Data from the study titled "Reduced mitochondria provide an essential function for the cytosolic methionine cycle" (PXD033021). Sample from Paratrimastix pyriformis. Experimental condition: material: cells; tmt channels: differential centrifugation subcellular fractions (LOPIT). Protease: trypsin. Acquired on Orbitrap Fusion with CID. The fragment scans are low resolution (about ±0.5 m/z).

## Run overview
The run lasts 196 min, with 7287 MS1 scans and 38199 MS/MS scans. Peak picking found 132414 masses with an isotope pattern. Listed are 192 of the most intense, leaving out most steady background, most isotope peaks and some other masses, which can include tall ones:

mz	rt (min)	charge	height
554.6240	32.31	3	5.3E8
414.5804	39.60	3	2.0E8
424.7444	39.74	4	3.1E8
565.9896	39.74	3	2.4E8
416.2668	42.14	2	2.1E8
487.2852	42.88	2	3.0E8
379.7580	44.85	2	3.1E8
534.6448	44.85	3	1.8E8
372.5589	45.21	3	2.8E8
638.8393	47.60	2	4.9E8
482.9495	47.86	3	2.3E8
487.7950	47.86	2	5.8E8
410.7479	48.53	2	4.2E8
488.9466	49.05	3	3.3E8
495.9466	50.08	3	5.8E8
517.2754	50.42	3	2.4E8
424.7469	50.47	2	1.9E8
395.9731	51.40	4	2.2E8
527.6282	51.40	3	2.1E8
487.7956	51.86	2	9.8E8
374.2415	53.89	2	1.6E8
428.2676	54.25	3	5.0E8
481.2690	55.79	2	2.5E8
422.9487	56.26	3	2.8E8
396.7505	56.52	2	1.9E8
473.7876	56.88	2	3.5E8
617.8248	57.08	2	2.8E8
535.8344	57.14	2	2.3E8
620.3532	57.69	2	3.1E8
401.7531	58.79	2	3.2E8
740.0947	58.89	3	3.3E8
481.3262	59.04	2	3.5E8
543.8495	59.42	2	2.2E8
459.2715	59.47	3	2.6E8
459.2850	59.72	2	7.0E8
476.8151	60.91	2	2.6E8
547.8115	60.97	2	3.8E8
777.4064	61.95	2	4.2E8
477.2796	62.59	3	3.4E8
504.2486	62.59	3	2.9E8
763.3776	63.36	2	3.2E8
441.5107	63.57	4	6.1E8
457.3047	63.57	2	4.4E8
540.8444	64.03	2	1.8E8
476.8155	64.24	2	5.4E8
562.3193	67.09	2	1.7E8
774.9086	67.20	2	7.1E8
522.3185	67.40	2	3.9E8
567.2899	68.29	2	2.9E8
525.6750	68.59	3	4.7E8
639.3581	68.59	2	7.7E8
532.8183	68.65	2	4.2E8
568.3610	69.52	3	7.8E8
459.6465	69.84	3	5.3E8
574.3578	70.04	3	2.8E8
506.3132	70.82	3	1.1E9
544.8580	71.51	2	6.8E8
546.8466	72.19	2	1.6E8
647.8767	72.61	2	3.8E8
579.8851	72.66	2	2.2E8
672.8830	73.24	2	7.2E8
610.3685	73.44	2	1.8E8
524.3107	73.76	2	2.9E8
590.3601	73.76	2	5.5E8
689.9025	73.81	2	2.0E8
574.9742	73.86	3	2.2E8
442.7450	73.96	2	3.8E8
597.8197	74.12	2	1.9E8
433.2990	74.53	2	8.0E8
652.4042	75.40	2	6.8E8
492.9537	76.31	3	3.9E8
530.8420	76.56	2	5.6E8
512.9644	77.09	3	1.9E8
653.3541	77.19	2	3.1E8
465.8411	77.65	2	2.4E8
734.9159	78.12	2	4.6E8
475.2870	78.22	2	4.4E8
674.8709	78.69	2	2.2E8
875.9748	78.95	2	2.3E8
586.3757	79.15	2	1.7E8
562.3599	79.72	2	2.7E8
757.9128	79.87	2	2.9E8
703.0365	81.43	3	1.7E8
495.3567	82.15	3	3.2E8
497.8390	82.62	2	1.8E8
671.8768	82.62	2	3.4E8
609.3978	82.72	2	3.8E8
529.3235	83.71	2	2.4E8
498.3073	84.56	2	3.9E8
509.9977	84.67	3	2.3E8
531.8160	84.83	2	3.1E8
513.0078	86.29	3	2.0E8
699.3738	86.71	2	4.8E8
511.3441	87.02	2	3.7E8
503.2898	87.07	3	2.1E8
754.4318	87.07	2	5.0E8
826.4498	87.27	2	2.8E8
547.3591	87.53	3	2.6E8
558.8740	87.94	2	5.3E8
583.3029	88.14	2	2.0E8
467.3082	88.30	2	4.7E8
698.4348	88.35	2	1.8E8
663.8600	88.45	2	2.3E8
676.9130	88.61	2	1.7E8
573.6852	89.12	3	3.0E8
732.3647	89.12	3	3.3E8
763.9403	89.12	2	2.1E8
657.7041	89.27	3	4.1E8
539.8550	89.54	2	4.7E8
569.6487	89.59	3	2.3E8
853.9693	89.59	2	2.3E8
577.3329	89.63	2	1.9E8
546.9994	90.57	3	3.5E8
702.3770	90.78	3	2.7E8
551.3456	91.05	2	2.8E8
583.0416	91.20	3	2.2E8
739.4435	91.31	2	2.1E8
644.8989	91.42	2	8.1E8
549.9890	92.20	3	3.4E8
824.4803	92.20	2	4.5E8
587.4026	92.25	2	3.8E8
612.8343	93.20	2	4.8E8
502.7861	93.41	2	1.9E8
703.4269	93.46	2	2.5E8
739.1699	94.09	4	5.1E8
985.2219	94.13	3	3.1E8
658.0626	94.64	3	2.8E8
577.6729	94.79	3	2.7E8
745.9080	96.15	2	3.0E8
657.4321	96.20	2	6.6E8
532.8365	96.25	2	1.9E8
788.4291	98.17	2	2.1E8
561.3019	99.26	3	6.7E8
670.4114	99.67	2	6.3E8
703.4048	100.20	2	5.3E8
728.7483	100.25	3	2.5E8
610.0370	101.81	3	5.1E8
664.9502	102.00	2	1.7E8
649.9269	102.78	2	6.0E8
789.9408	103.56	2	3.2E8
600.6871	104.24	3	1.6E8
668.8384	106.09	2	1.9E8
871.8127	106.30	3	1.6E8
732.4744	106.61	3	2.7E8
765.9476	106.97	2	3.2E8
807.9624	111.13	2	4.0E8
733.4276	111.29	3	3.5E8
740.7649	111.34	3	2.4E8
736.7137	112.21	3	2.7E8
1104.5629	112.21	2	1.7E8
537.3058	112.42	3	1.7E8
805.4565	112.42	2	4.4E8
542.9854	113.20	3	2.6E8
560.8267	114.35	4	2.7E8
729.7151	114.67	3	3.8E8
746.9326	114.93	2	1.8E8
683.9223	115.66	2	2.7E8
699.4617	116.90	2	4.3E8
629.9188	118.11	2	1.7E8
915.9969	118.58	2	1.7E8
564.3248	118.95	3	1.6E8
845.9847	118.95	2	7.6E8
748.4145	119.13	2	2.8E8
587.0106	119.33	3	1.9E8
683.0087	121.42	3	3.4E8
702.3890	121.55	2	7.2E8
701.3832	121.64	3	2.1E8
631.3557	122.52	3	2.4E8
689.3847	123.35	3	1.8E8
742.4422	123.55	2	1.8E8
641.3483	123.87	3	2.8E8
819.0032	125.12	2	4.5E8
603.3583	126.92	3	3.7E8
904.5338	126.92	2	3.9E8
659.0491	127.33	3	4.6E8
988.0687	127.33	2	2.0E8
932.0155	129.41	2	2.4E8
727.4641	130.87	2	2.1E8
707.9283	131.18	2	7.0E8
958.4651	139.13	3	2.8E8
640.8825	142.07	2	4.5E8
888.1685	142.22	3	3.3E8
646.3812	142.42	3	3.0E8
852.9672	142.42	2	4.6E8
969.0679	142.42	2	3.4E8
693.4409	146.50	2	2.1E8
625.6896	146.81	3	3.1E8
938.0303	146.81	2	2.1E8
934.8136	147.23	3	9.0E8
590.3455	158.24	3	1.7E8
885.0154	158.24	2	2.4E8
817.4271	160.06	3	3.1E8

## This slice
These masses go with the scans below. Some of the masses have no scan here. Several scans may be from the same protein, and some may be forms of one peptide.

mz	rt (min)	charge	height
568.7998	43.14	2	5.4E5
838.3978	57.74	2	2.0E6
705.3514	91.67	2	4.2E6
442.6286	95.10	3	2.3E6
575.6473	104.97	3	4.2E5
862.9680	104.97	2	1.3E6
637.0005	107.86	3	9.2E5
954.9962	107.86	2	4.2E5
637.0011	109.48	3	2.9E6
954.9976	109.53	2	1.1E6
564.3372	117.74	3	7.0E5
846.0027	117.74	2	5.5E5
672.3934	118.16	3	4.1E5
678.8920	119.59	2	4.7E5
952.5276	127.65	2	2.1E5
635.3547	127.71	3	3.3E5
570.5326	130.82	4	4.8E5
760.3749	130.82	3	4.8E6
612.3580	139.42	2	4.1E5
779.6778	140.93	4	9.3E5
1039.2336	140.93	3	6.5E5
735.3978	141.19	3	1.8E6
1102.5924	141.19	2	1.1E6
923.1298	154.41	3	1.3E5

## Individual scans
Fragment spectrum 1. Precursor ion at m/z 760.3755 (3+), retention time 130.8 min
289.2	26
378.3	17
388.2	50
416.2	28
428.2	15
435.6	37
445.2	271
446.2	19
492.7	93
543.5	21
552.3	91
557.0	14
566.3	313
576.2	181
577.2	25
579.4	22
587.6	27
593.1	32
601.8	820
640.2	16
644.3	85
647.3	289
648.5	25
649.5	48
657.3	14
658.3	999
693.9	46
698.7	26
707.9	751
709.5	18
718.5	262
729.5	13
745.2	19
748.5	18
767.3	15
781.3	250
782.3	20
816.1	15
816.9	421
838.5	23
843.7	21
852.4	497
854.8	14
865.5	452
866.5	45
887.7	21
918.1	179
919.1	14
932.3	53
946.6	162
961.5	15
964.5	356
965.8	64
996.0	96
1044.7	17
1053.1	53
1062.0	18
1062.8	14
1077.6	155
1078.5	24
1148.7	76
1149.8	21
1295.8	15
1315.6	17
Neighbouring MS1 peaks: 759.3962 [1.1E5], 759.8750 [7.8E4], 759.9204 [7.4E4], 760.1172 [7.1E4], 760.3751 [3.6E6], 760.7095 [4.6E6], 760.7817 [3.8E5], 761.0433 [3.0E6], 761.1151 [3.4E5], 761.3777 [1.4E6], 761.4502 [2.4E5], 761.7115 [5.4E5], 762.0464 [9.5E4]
Peptide call: [+229.1629]-ADSHDDNFAIVFAAMGVNR
Probability: 99%
Fragment assignments: b10^2 = 658.3; b9^2 = 601.8; b11^2 = 707.9; b14^2 = 852.4; y8 = 865.5; b13^2 = 816.9; y9 = 964.5; b8^2 = 566.3; y6 = 647.3; y4 = 445.2; y7 = 718.5; b12^2 = 781.3; y5 = 576.2; b15^2 = 918.1; b16^2 = 946.6; y10 = 1077.6; b17^2 = 996.0; b7^2 = 492.7; y11 = 1148.7; y17^2 = 932.3; b18^2 = 1053.1; b10-18^2 = 649.5; y8 M+1 = 866.5; b6^2 = 435.6; b2 = 416.2; y2 = 289.2; y5 M+1 = 577.2; y10 M+1 = 1078.5; y11 M+1 = 1149.8; y4 M+1 = 446.2

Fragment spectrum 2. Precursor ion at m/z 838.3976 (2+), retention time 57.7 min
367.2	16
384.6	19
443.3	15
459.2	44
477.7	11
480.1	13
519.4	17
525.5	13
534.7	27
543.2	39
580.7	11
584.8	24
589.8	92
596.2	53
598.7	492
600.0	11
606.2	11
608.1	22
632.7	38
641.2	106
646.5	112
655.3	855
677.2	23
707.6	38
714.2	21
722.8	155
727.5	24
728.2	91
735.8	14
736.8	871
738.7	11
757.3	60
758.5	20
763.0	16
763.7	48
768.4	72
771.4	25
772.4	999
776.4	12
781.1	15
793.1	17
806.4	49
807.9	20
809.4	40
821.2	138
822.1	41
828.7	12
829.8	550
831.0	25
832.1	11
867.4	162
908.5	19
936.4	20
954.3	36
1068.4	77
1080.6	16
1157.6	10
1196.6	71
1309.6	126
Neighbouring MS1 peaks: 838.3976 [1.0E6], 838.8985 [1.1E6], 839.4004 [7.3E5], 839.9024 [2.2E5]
Peptide call: [+229.1629]-NDHGDVSNQLYAN
Probability: 99%
Fragment assignments: b12^2 = 772.4; b11^2 = 736.8; b10^2 = 655.3; p-18^2 = 829.8; b9^2 = 598.7; b6 = 867.4; b10 = 1309.6; b10-18^2 = 646.5; b9-18^2 = 589.8; b8 = 1068.4; b5 = 768.4; b9 = 1196.6; b3 = 596.2; b2 = 459.2; y7 = 809.4; b8^2 = 534.7; b7-18 = 936.4; y3 = 367.2

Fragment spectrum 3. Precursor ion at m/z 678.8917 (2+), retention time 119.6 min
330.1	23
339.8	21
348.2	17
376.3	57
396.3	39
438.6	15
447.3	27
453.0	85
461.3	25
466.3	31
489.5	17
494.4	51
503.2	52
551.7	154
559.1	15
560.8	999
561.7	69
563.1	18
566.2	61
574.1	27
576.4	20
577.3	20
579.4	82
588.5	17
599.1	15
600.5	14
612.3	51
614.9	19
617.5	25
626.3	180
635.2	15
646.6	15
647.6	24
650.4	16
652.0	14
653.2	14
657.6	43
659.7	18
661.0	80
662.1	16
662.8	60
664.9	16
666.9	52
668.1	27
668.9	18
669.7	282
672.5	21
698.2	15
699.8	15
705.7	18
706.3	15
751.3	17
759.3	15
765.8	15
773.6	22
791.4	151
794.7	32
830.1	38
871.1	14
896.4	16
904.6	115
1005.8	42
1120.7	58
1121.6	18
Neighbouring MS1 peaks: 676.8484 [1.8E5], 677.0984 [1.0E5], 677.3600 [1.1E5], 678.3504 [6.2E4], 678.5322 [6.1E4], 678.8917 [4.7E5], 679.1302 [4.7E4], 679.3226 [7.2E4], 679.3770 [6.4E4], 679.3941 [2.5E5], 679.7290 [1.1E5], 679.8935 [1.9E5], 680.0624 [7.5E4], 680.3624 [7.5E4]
Peptide call: [+229.1629]-HVLVILTDMS
Probability: 99%
Fragment assignments: b8^2 = 560.8; p-18^2 = 669.7; b9^2 = 626.3; b8-18^2 = 551.7; b5 = 791.4; b6 = 904.6; b6^2 or y4 = 453.0; b3 = 579.4; y5 = 566.2; b8 = 1120.7; b7 = 1005.8; b2 = 466.3; b5-18 = 773.6; b8 M+1 = 1121.6

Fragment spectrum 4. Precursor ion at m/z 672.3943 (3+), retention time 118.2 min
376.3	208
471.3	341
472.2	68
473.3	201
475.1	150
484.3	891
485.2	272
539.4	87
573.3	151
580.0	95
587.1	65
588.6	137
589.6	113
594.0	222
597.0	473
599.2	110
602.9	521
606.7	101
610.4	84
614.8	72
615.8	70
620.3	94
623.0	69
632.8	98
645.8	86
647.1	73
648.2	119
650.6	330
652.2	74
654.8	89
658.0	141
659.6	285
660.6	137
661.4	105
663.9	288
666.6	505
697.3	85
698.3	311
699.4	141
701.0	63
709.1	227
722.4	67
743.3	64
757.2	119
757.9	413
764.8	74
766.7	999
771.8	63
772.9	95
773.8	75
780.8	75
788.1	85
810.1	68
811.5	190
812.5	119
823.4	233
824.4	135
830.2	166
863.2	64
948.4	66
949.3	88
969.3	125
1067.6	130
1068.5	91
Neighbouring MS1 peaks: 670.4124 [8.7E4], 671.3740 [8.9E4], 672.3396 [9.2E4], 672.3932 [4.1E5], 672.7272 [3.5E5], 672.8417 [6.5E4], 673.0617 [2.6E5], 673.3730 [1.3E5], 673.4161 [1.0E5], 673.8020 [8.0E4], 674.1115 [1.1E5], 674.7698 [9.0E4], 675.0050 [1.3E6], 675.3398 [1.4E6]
Peptide call: [+229.1629]-AGLPPGTPFHIVDIPVR
Probability: 99%
Fragment assignments: b13^2 = 766.7; y4 = 484.3; b10^2 = 602.9; p-18^3 = 666.6; y10^2 = 597.0; b3 = 471.3; y6 = 698.3; b11^2 = 659.6; y4 M+1 = 485.2; b7 = 823.4; b12^2 = 709.1; b10-18^2 = 594.0; y7 = 811.5; y6 M+1 = 699.4; b7 M+1 = 824.4; b9 = 1067.6; y7 M+1 = 812.5; y14^2 = 772.9; b9 M+1 = 1068.5; b3 M+1 = 472.2; b6 = 722.4

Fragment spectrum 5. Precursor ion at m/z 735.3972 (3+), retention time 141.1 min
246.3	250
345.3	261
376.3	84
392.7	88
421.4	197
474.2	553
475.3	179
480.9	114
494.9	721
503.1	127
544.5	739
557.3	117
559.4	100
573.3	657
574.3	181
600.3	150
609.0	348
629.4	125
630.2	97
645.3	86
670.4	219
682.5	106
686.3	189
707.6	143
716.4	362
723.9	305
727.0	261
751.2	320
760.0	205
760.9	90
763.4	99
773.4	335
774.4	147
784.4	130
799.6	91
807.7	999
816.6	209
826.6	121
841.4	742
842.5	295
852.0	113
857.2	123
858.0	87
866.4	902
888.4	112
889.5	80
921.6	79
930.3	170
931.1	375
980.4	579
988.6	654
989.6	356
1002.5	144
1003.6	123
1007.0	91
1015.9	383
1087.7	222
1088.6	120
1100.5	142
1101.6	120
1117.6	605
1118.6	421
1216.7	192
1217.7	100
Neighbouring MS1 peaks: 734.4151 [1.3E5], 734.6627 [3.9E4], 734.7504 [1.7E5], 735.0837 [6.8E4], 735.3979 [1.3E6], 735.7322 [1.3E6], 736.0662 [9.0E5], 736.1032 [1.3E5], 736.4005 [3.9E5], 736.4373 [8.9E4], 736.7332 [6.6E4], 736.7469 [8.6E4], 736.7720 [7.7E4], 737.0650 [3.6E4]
Peptide call: [+229.1629]-VLDIGGGFVDNDSIVEVAR
Probability: 99%
Fragment assignments: b14-18^2 = 807.7; b15^2 = 866.4; b7 = 841.4; b9^2 = 544.5; y5 = 573.3; b8 = 988.6; y10 = 1117.6; b17^2 = 980.4; y4 = 474.2; y10 M+1 = 1118.6; b18^2 = 1015.9; b12^2 = 716.4; b8 M+1 = 989.6; y11^2 = 609.0; y7 = 773.4; b13-18^2 = 751.2; b7 M+1 = 842.5; y3 = 345.3; y2 = 246.3; b9 = 1087.7; b4 = 670.4; b14^2 = 816.6; b13^2 = 760.0; y11 = 1216.7; y6 = 686.3; y5 M+1 = 574.3; y4 M+1 = 475.3; y7 M+1 = 774.4; y9 = 1002.5; b12-18^2 = 707.6; b6 = 784.4; b15-18^2 = 857.2; b9 M+1 = 1088.6; b3 = 557.3; y8 = 888.4; y12^2 = 682.5; y10^2 = 559.4; y11 M+1 = 1217.7; y8 M+1 = 889.5; b16-18^2 = 921.6

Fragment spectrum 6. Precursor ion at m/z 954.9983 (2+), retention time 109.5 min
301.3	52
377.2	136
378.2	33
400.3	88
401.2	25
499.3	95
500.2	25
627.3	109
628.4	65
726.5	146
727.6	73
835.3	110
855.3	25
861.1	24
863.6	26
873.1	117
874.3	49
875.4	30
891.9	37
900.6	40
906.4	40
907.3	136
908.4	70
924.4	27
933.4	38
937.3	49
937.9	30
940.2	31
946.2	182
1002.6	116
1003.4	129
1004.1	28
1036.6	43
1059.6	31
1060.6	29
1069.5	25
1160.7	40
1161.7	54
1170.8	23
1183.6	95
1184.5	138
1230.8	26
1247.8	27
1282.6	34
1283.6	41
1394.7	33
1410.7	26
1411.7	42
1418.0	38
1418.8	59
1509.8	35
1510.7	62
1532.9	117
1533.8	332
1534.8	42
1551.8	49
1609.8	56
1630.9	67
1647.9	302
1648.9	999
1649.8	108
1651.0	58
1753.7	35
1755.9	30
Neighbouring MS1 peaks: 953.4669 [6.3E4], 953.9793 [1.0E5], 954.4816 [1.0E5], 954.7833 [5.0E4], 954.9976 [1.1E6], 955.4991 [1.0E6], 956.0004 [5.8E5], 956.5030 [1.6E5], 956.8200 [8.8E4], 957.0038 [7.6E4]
Peptide call: [+229.1629]-AVVQVFEGTSGIDN[+0.9840]SR
Probability: 98%
Fragment assignments: b14 = 1647.9; p-18^2 = 946.2; b5 = 726.5; y3 = 377.2; y9 = 907.3; b13 = 1532.9; b7 = 1002.6; b4 = 627.3; b3 = 499.3; y11 = 1183.6; b2 = 400.3; b5 M+1 = 727.6; y9 M+1 = 908.4; b14-17 = 1630.9; b1 = 301.3; y10 = 1036.6; b9 = 1160.7; b12 = 1418.0; y14 = 1509.8; y12 = 1282.6; y3 M+1 = 378.2; b8 = 1059.6; b10 = 1247.8; b10-17 = 1230.8; y13 = 1410.7; b2 M+1 = 401.2; b3 M+1 = 500.2

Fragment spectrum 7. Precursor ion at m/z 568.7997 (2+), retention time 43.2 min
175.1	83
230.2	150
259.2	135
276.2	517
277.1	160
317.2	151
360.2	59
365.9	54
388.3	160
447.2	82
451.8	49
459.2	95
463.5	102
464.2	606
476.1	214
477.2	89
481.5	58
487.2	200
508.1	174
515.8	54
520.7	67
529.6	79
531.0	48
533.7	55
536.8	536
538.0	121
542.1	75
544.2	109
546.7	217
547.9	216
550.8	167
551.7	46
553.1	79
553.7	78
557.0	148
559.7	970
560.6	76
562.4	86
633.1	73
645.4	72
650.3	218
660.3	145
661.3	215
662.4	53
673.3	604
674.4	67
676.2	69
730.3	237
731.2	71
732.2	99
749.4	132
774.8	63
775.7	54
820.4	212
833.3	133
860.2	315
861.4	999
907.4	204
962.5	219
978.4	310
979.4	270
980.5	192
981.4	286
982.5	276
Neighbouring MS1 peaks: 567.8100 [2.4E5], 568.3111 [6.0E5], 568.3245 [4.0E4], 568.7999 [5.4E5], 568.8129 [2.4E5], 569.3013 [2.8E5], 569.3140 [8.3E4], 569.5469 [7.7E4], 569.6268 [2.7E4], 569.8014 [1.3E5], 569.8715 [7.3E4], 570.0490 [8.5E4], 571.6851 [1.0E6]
Peptide call: [+229.1629]-SAVGEGMTR
Probability: 99%
Fragment assignments: b7 = 861.4; p-18^2 = 559.7; y4 = 464.2; b5 = 673.3; y2 = 276.2; b6 = 730.3; b8 = 962.5; y6 = 650.3; y8 = 820.4; b3 = 487.2; b2 = 388.3; b1 = 317.2; y7 = 749.4; b4 = 544.2; a3 = 459.2; y1 = 175.1; y4-17 = 447.2; a5 = 645.4; b6 M+1 = 731.2; b5 M+1 = 674.4; a2 = 360.2

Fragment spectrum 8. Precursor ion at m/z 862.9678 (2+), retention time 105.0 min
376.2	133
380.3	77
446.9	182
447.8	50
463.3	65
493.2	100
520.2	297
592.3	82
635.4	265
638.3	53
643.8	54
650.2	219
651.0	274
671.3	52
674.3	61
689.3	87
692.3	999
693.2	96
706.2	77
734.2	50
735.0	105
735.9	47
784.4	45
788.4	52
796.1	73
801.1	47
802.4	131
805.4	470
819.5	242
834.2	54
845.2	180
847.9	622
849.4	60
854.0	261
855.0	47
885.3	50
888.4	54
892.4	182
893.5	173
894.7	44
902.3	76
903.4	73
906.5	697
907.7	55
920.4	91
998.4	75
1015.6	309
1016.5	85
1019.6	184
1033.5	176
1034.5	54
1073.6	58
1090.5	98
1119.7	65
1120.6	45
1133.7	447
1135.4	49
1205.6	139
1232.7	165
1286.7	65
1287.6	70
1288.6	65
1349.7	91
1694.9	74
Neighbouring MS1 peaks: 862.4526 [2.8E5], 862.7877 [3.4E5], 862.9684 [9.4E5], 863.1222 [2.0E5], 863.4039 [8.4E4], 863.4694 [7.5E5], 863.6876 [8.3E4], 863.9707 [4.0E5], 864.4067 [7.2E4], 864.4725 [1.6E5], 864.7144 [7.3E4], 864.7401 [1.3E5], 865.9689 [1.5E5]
Peptide call: YSEIVNLTLGDGSK[+229.1629]
Probability: 99%
Fragment assignments: y5 = 692.3; y7 = 906.5; y6 = 805.4; y9 = 1133.7; b9-18 = 1015.6; y3 = 520.2; y4 = 635.4; p-18^2 = 854.0; b7 = 819.5; y8 = 1019.6; a8 = 892.4; b9 = 1033.5; y10 = 1232.7; b11 = 1205.6; y1 = 376.2; b7-17 = 802.4; b4 = 493.2; b10 = 1090.5; y5 M+1 = 693.2; b8 = 920.4; b13 = 1349.7; b6-17 = 689.3; b9-18 M+1 = 1016.5; b5 = 592.3; b6 = 706.2; b3 = 380.3; b8-18 = 902.3; y2 = 463.3; y5-18 = 674.3; b10-17 = 1073.6; y7 M+1 = 907.7; b9 M+1 = 1034.5; y6-17 = 788.4

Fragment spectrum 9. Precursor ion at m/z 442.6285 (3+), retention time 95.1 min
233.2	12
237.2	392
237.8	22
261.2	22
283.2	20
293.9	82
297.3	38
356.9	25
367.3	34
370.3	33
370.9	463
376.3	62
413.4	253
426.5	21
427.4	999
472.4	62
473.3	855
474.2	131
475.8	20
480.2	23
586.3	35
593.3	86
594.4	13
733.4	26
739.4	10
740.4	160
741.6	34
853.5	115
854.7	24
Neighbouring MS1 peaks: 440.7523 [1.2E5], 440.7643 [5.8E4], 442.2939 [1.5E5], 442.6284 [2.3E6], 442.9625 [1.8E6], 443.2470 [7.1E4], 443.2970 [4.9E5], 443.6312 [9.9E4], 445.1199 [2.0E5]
Peptide call: [+229.1629]-HLLFLPK[+229.1629]
Probability: 99%
Fragment assignments: b5^2 = 427.4; y2 = 473.3; b4^2 = 370.9; y2^2 = 237.2; b4 = 740.4; y2 M+1 = 474.2; b5 = 853.5; b3 = 593.3; y3^2 = 293.9; y1 = 376.3; b3^2 = 297.3; y3 = 586.3; y4 = 733.4; b5 M+1 = 854.7; b2 = 480.2; b6^2 = 475.8; b3 M+1 = 594.4

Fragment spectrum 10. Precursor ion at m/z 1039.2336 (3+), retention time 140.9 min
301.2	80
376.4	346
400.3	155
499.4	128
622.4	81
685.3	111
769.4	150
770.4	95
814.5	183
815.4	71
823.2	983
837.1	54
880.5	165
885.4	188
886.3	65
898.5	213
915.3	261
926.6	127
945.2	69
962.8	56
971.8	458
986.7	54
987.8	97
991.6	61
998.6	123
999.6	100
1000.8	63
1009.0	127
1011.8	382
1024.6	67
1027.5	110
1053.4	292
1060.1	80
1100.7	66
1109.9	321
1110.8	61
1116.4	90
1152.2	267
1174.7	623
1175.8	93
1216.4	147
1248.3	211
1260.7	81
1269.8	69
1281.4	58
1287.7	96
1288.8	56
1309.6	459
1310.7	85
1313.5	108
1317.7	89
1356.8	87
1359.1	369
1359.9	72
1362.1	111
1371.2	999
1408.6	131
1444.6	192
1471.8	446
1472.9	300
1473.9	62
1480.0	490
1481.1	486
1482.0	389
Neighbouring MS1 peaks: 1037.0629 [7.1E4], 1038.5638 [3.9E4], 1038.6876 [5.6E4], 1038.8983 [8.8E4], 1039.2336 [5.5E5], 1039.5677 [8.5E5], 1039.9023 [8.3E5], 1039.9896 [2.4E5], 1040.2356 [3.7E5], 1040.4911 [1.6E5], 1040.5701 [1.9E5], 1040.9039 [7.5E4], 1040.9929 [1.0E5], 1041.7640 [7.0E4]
Peptide call: [+229.1629]-AVVGEEALTQEDK[+229.1629]LYLEFMDK[+229.1629]
Probability: 99%
Fragment assignments: y9^2 = 823.2; y7 = 1174.7; y18^2 = 1309.6; b14^2 = 971.8; b12 = 1471.8; y19^2 = 1359.1; y1 = 376.4; b16^2 = 1109.9; b12 M+1 = 1472.9; b15^2 = 1053.4; b13^2 = 915.3; y5 = 898.5; b7 = 885.4; b6 = 814.5; y10^2 or y5-18 = 880.5; b2 = 400.3; y4 = 769.4; y16^2 = 1216.4; y20^2 = 1408.6; b3 = 499.4; y12^2 = 1009.0; b8 = 998.6; b19^2 = 1313.5; b8 M+1 = 999.6; y8 = 1287.7; y4 M+1 = 770.4; y7 M+1 = 1175.8; y14^2 = 1116.4; b11 = 1356.8; y3 = 622.4; b1 = 301.2; y13^2 = 1060.1; b6 M+1 = 815.4; y11^2 = 945.2; y8-18 = 1269.8; b16-18^2 = 1100.7; b7 M+1 = 886.3; y8 M+1 = 1288.8; b14-18^2 = 962.8

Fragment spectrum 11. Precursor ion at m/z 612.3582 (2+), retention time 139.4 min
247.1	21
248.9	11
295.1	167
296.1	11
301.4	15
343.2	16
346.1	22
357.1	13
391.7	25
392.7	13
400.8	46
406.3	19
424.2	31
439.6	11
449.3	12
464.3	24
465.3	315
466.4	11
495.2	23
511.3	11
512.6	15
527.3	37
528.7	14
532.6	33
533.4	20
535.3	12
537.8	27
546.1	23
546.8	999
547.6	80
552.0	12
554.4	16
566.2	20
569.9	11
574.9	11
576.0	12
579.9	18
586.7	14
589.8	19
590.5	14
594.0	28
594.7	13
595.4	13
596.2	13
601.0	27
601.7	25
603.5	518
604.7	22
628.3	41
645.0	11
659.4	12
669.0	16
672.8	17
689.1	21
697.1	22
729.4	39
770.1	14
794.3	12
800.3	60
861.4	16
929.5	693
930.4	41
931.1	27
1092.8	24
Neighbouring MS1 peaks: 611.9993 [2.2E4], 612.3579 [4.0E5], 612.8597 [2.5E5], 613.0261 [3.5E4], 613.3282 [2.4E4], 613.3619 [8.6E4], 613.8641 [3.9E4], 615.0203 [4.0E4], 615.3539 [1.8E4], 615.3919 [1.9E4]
Peptide call: [+229.1629]-LALTTAEYL
Probability: 99%
Fragment assignments: b7 = 929.5; p-18^2 = 603.5; y2 = 295.1; b6 = 800.3; b7 M+1 = 930.4; b4 = 628.3; b5 = 729.4; b3 = 527.3; y3 = 424.2; y4 = 495.2

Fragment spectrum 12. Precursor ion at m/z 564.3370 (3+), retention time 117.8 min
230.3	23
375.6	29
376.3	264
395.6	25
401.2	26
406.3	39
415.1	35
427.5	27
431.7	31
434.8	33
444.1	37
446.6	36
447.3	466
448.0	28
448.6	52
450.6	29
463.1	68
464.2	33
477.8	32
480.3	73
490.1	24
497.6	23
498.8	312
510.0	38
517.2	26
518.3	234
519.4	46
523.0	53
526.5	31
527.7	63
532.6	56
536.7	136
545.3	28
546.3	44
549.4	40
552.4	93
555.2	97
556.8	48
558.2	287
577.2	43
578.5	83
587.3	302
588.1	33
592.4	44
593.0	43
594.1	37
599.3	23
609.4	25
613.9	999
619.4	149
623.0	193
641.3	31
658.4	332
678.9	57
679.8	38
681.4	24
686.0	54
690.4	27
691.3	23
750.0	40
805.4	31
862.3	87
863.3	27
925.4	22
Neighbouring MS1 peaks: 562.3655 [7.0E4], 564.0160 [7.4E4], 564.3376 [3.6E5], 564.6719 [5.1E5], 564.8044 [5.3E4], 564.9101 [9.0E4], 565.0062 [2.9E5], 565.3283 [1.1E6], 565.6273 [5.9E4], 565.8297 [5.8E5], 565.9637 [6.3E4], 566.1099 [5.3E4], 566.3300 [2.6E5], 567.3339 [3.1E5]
Peptide call: [+229.1629]-YALPMGPLTAAK[+229.1629]
Probability: 98%
Fragment assignments: b10-18^2 = 613.9; y2 = 447.3; b11^2 = 658.4; b9^2 = 587.3; y1 = 376.3; y3 = 518.3; b10^2 = 623.0; y4 = 619.4; b8^2 = 536.7; b6 = 862.3; b9-18^2 = 578.5; y3 M+1 = 519.4; b3 = 577.2; b5 = 805.4; b6 M+1 = 863.3

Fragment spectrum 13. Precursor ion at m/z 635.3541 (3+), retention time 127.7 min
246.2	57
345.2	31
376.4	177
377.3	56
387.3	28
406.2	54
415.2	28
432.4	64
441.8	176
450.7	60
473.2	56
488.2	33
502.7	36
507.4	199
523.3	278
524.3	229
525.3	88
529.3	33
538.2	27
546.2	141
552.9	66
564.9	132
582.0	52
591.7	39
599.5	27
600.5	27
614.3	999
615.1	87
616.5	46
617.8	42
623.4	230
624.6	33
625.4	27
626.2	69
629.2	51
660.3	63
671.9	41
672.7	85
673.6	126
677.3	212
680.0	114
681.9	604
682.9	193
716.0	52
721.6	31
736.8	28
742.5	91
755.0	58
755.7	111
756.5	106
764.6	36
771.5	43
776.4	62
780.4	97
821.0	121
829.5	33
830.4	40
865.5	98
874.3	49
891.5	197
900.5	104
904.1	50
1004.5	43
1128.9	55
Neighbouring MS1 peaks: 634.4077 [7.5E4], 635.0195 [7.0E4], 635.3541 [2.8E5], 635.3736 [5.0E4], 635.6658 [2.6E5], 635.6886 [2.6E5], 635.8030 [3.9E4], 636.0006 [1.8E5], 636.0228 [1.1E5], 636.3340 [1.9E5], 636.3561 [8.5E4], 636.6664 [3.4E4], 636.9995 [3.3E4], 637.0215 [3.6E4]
Peptide call: [+229.1629]-IQTGISAIDVMNSVAR
Probability: 99%
Fragment assignments: b10^2 = 614.3; y6 = 677.3; b8^2 = 507.4; y8 = 891.5; y5 = 546.2; b9^2 = 564.9; b14-18^2 = 821.0; b11^2 = 680.0; b7 = 900.5; b15^2 = 865.5; b13^2 = 780.4; b5 = 742.5; y4 = 432.4; y6-17 = 660.3; y7 = 776.4; y2 = 246.2; y11^2 = 582.0; y9 = 1004.5; y9^2 = 502.7; b6 = 829.5; y3 = 345.2; y10^2 = 538.2

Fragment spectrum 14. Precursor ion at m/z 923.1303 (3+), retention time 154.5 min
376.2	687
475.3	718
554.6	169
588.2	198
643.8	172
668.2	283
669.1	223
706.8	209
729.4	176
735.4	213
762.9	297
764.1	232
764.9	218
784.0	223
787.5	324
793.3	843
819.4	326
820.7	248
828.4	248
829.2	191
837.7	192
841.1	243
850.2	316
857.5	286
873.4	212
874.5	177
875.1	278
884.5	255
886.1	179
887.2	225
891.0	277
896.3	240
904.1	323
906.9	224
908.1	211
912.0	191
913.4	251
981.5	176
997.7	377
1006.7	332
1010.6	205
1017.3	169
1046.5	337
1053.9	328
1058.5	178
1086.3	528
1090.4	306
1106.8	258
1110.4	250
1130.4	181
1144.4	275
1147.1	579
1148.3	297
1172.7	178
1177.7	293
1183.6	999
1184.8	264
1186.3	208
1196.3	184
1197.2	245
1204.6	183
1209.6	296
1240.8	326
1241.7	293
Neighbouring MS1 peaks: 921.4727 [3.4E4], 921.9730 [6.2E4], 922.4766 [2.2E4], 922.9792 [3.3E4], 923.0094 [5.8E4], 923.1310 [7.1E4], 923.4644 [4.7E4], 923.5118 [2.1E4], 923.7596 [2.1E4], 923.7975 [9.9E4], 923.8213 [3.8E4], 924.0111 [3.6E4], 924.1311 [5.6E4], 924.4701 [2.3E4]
Peptide call: [+229.1629]-LEEPADLWGPSC[+57.0215]DSMDFIVK[+229.1629]
Probability: 99%
Fragment assignments: y8 or b8 = 1183.6; y12^2 or b12^2 = 793.3; y2 = 475.3; y1 = 376.2; b18^2 = 1147.1; b7 = 997.7; b9 = 1240.8; b13^2 or y5 = 850.2; b17^2 = 1090.4; b9 M+1 = 1241.7; b6 = 884.5; b12-18^2 or y12-18^2 = 784.0; y4 = 735.4; y13^2 = 886.1; y6 = 981.5; b16^2 = 1017.3

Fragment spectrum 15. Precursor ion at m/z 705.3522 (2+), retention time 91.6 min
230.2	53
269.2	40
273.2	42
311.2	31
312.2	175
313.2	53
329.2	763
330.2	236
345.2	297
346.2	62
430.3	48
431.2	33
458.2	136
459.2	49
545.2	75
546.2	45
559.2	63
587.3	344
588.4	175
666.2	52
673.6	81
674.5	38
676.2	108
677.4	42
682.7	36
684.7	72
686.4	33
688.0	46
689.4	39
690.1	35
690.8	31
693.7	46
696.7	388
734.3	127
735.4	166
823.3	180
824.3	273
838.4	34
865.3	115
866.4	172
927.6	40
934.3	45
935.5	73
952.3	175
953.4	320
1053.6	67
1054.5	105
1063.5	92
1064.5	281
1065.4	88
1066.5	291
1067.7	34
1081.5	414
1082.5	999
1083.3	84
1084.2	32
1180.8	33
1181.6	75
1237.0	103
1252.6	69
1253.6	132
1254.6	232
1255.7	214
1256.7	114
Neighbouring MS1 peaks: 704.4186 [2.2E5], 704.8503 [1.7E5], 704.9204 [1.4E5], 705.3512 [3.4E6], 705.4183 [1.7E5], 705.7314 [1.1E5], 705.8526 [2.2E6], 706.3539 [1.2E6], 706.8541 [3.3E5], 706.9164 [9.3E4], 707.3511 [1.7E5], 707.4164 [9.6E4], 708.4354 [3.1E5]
Peptide call: [+229.1629]-DIEFMSEPGR
Probability: 99%
Fragment assignments: y3 = 329.2; b7 = 1081.5; p-18^2 = 696.7; b3 = 587.3; b1 = 345.2; y7 = 823.3; b3 M+1 = 588.4; y8 = 952.3; y3-17 = 312.2; y4 or b2 = 458.2; b4 = 734.3; b5 = 865.3; y6 = 676.2; b7-18 = 1063.5; y9 = 1065.4; y5 = 545.2; a2 = 430.3; y6 M+1 = 677.4; y5^2 = 273.2; y3-18 = 311.2

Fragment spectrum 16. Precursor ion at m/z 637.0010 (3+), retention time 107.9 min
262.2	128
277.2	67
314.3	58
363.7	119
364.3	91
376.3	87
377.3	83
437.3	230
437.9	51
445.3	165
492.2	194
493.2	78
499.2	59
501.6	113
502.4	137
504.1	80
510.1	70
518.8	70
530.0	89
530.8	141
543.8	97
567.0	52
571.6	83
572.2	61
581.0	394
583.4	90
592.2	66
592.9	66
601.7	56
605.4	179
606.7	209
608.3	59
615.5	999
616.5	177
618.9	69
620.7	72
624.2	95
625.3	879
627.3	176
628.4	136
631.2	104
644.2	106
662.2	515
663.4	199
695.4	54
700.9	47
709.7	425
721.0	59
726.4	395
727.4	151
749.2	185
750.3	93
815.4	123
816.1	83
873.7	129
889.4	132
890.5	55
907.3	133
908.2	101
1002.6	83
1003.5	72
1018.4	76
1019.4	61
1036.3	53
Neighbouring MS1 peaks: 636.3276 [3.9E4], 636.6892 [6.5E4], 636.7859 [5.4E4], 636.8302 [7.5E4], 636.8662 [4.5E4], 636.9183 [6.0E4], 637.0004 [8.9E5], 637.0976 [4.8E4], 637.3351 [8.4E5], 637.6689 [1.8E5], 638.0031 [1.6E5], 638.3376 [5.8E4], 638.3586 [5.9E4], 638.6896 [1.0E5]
The same neutral mass as scan 6, at another charge, but 2 min earlier. Shared peaks include that scan's b3, b4, b5, b7, y9 and y10.
Peptide call: [+229.1629]-AVVQVFEGTSGIDN[+0.9840]SR
Probability: 95%
Fragment assignments: b10-18^2 = 615.5; y6 = 662.2; b12^2 = 709.7; b5 = 726.4; b9^2 = 581.0; y4 = 492.2; y7 = 749.2; y5 = 605.4; b4 = 627.3; b5 M+1 = 727.4; b8^2 = 530.8; y9 = 907.3; b6 = 873.7; y2 = 262.2; b14-18^2 = 815.4; p-18^3 = 631.2; b10^2 = 624.2; y7 M+1 = 750.3; y11-18^2 = 583.4; b7 = 1002.6; y4 M+1 = 493.2; y10-18 = 1018.4; y10^2 = 518.8; y11^2 = 592.2; y10-18 M+1 = 1019.4; b3 = 499.2; y10 = 1036.3

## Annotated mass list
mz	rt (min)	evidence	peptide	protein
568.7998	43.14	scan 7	[+229.1629]-SAVGEGMTR	Vacuolar proton pump subunit B (A0ABQ8U8N5)
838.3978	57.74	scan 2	[+229.1629]-NDHGDVSNQLYAN	Vacuolar proton pump subunit B (A0ABQ8U8N5)
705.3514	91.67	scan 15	[+229.1629]-DIEFMSEPGR	ornithine decarboxylase (A0ABQ8UPN6)
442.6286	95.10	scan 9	[+229.1629]-HLLFLPK[+229.1629]	Uncharacterized protein (A0ABQ8UI53)
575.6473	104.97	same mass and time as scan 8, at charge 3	YSEIVNLTLGDGSK[+229.1629]	Vacuolar proton pump subunit B (A0ABQ8U8N5)
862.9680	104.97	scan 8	YSEIVNLTLGDGSK[+229.1629]	Vacuolar proton pump subunit B (A0ABQ8U8N5)
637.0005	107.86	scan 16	[+229.1629]-AVVQVFEGTSGIDN[+0.9840]SR	Vacuolar proton pump subunit B (A0ABQ8U8N5)
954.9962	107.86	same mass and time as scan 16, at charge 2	[+229.1629]-AVVQVFEGTSGIDN[+0.9840]SR	Vacuolar proton pump subunit B (A0ABQ8U8N5)
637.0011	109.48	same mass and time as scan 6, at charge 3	[+229.1629]-AVVQVFEGTSGIDN[+0.9840]SR	Vacuolar proton pump subunit B (A0ABQ8U8N5)
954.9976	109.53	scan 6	[+229.1629]-AVVQVFEGTSGIDN[+0.9840]SR	Vacuolar proton pump subunit B (A0ABQ8U8N5)
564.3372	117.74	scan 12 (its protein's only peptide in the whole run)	[+229.1629]-YALPMGPLTAAK[+229.1629]	DNA double-strand break repair Rad50 ATPase (A0ABQ8UHA0) (rests on one peptide)
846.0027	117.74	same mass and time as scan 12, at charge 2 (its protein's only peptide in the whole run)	[+229.1629]-YALPMGPLTAAK[+229.1629]	DNA double-strand break repair Rad50 ATPase (A0ABQ8UHA0) (rests on one peptide)
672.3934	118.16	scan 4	[+229.1629]-AGLPPGTPFHIVDIPVR	Uncharacterized protein (A0ABQ8UI53)
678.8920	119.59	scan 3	[+229.1629]-HVLVILTDMS	Vacuolar proton pump subunit B (A0ABQ8U8N5)
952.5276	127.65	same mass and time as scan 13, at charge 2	[+229.1629]-IQTGISAIDVMNSVAR	Vacuolar proton pump subunit B (A0ABQ8U8N5)
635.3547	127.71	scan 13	[+229.1629]-IQTGISAIDVMNSVAR	Vacuolar proton pump subunit B (A0ABQ8U8N5)
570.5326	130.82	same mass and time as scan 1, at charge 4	[+229.1629]-ADSHDDNFAIVFAAMGVNR	Vacuolar proton pump subunit B (A0ABQ8U8N5)
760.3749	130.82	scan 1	[+229.1629]-ADSHDDNFAIVFAAMGVNR	Vacuolar proton pump subunit B (A0ABQ8U8N5)
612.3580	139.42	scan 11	[+229.1629]-LALTTAEYL	Vacuolar proton pump subunit B (A0ABQ8U8N5)
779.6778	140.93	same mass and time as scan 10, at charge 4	[+229.1629]-AVVGEEALTQEDK[+229.1629]LYLEFMDK[+229.1629]	Vacuolar proton pump subunit B (A0ABQ8U8N5)
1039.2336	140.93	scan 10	[+229.1629]-AVVGEEALTQEDK[+229.1629]LYLEFMDK[+229.1629]	Vacuolar proton pump subunit B (A0ABQ8U8N5)
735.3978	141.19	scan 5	[+229.1629]-VLDIGGGFVDNDSIVEVAR	ornithine decarboxylase (A0ABQ8UPN6)
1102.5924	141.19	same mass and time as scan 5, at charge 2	[+229.1629]-VLDIGGGFVDNDSIVEVAR	ornithine decarboxylase (A0ABQ8UPN6)
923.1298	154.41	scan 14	[+229.1629]-LEEPADLWGPSC[+57.0215]DSMDFIVK[+229.1629]	ornithine decarboxylase (A0ABQ8UPN6)

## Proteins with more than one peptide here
- Scans 1, 2, 3, 6, 7, 8, 10, 11, 13 and 16: 9 peptides of Vacuolar proton pump subunit B (PAPYR_10012, A0ABQ8U8N5). These scans cover residues 26-39, 52-67, 128-143, 177-195, 234-242, 249-258, 361-382 and 394-414 of its 470 residues.
- Scans 4 and 9: 2 peptides of Uncharacterized protein (PAPYR_5159, A0ABQ8UI53). These scans cover residues 25-41 and 53-59 of its 108 residues.
- Scans 5, 14 and 15: 3 peptides of ornithine decarboxylase (PAPYR_3716, A0ABQ8UPN6). These scans cover residues 229-247, 259-268 and 327-346 of its 400 residues.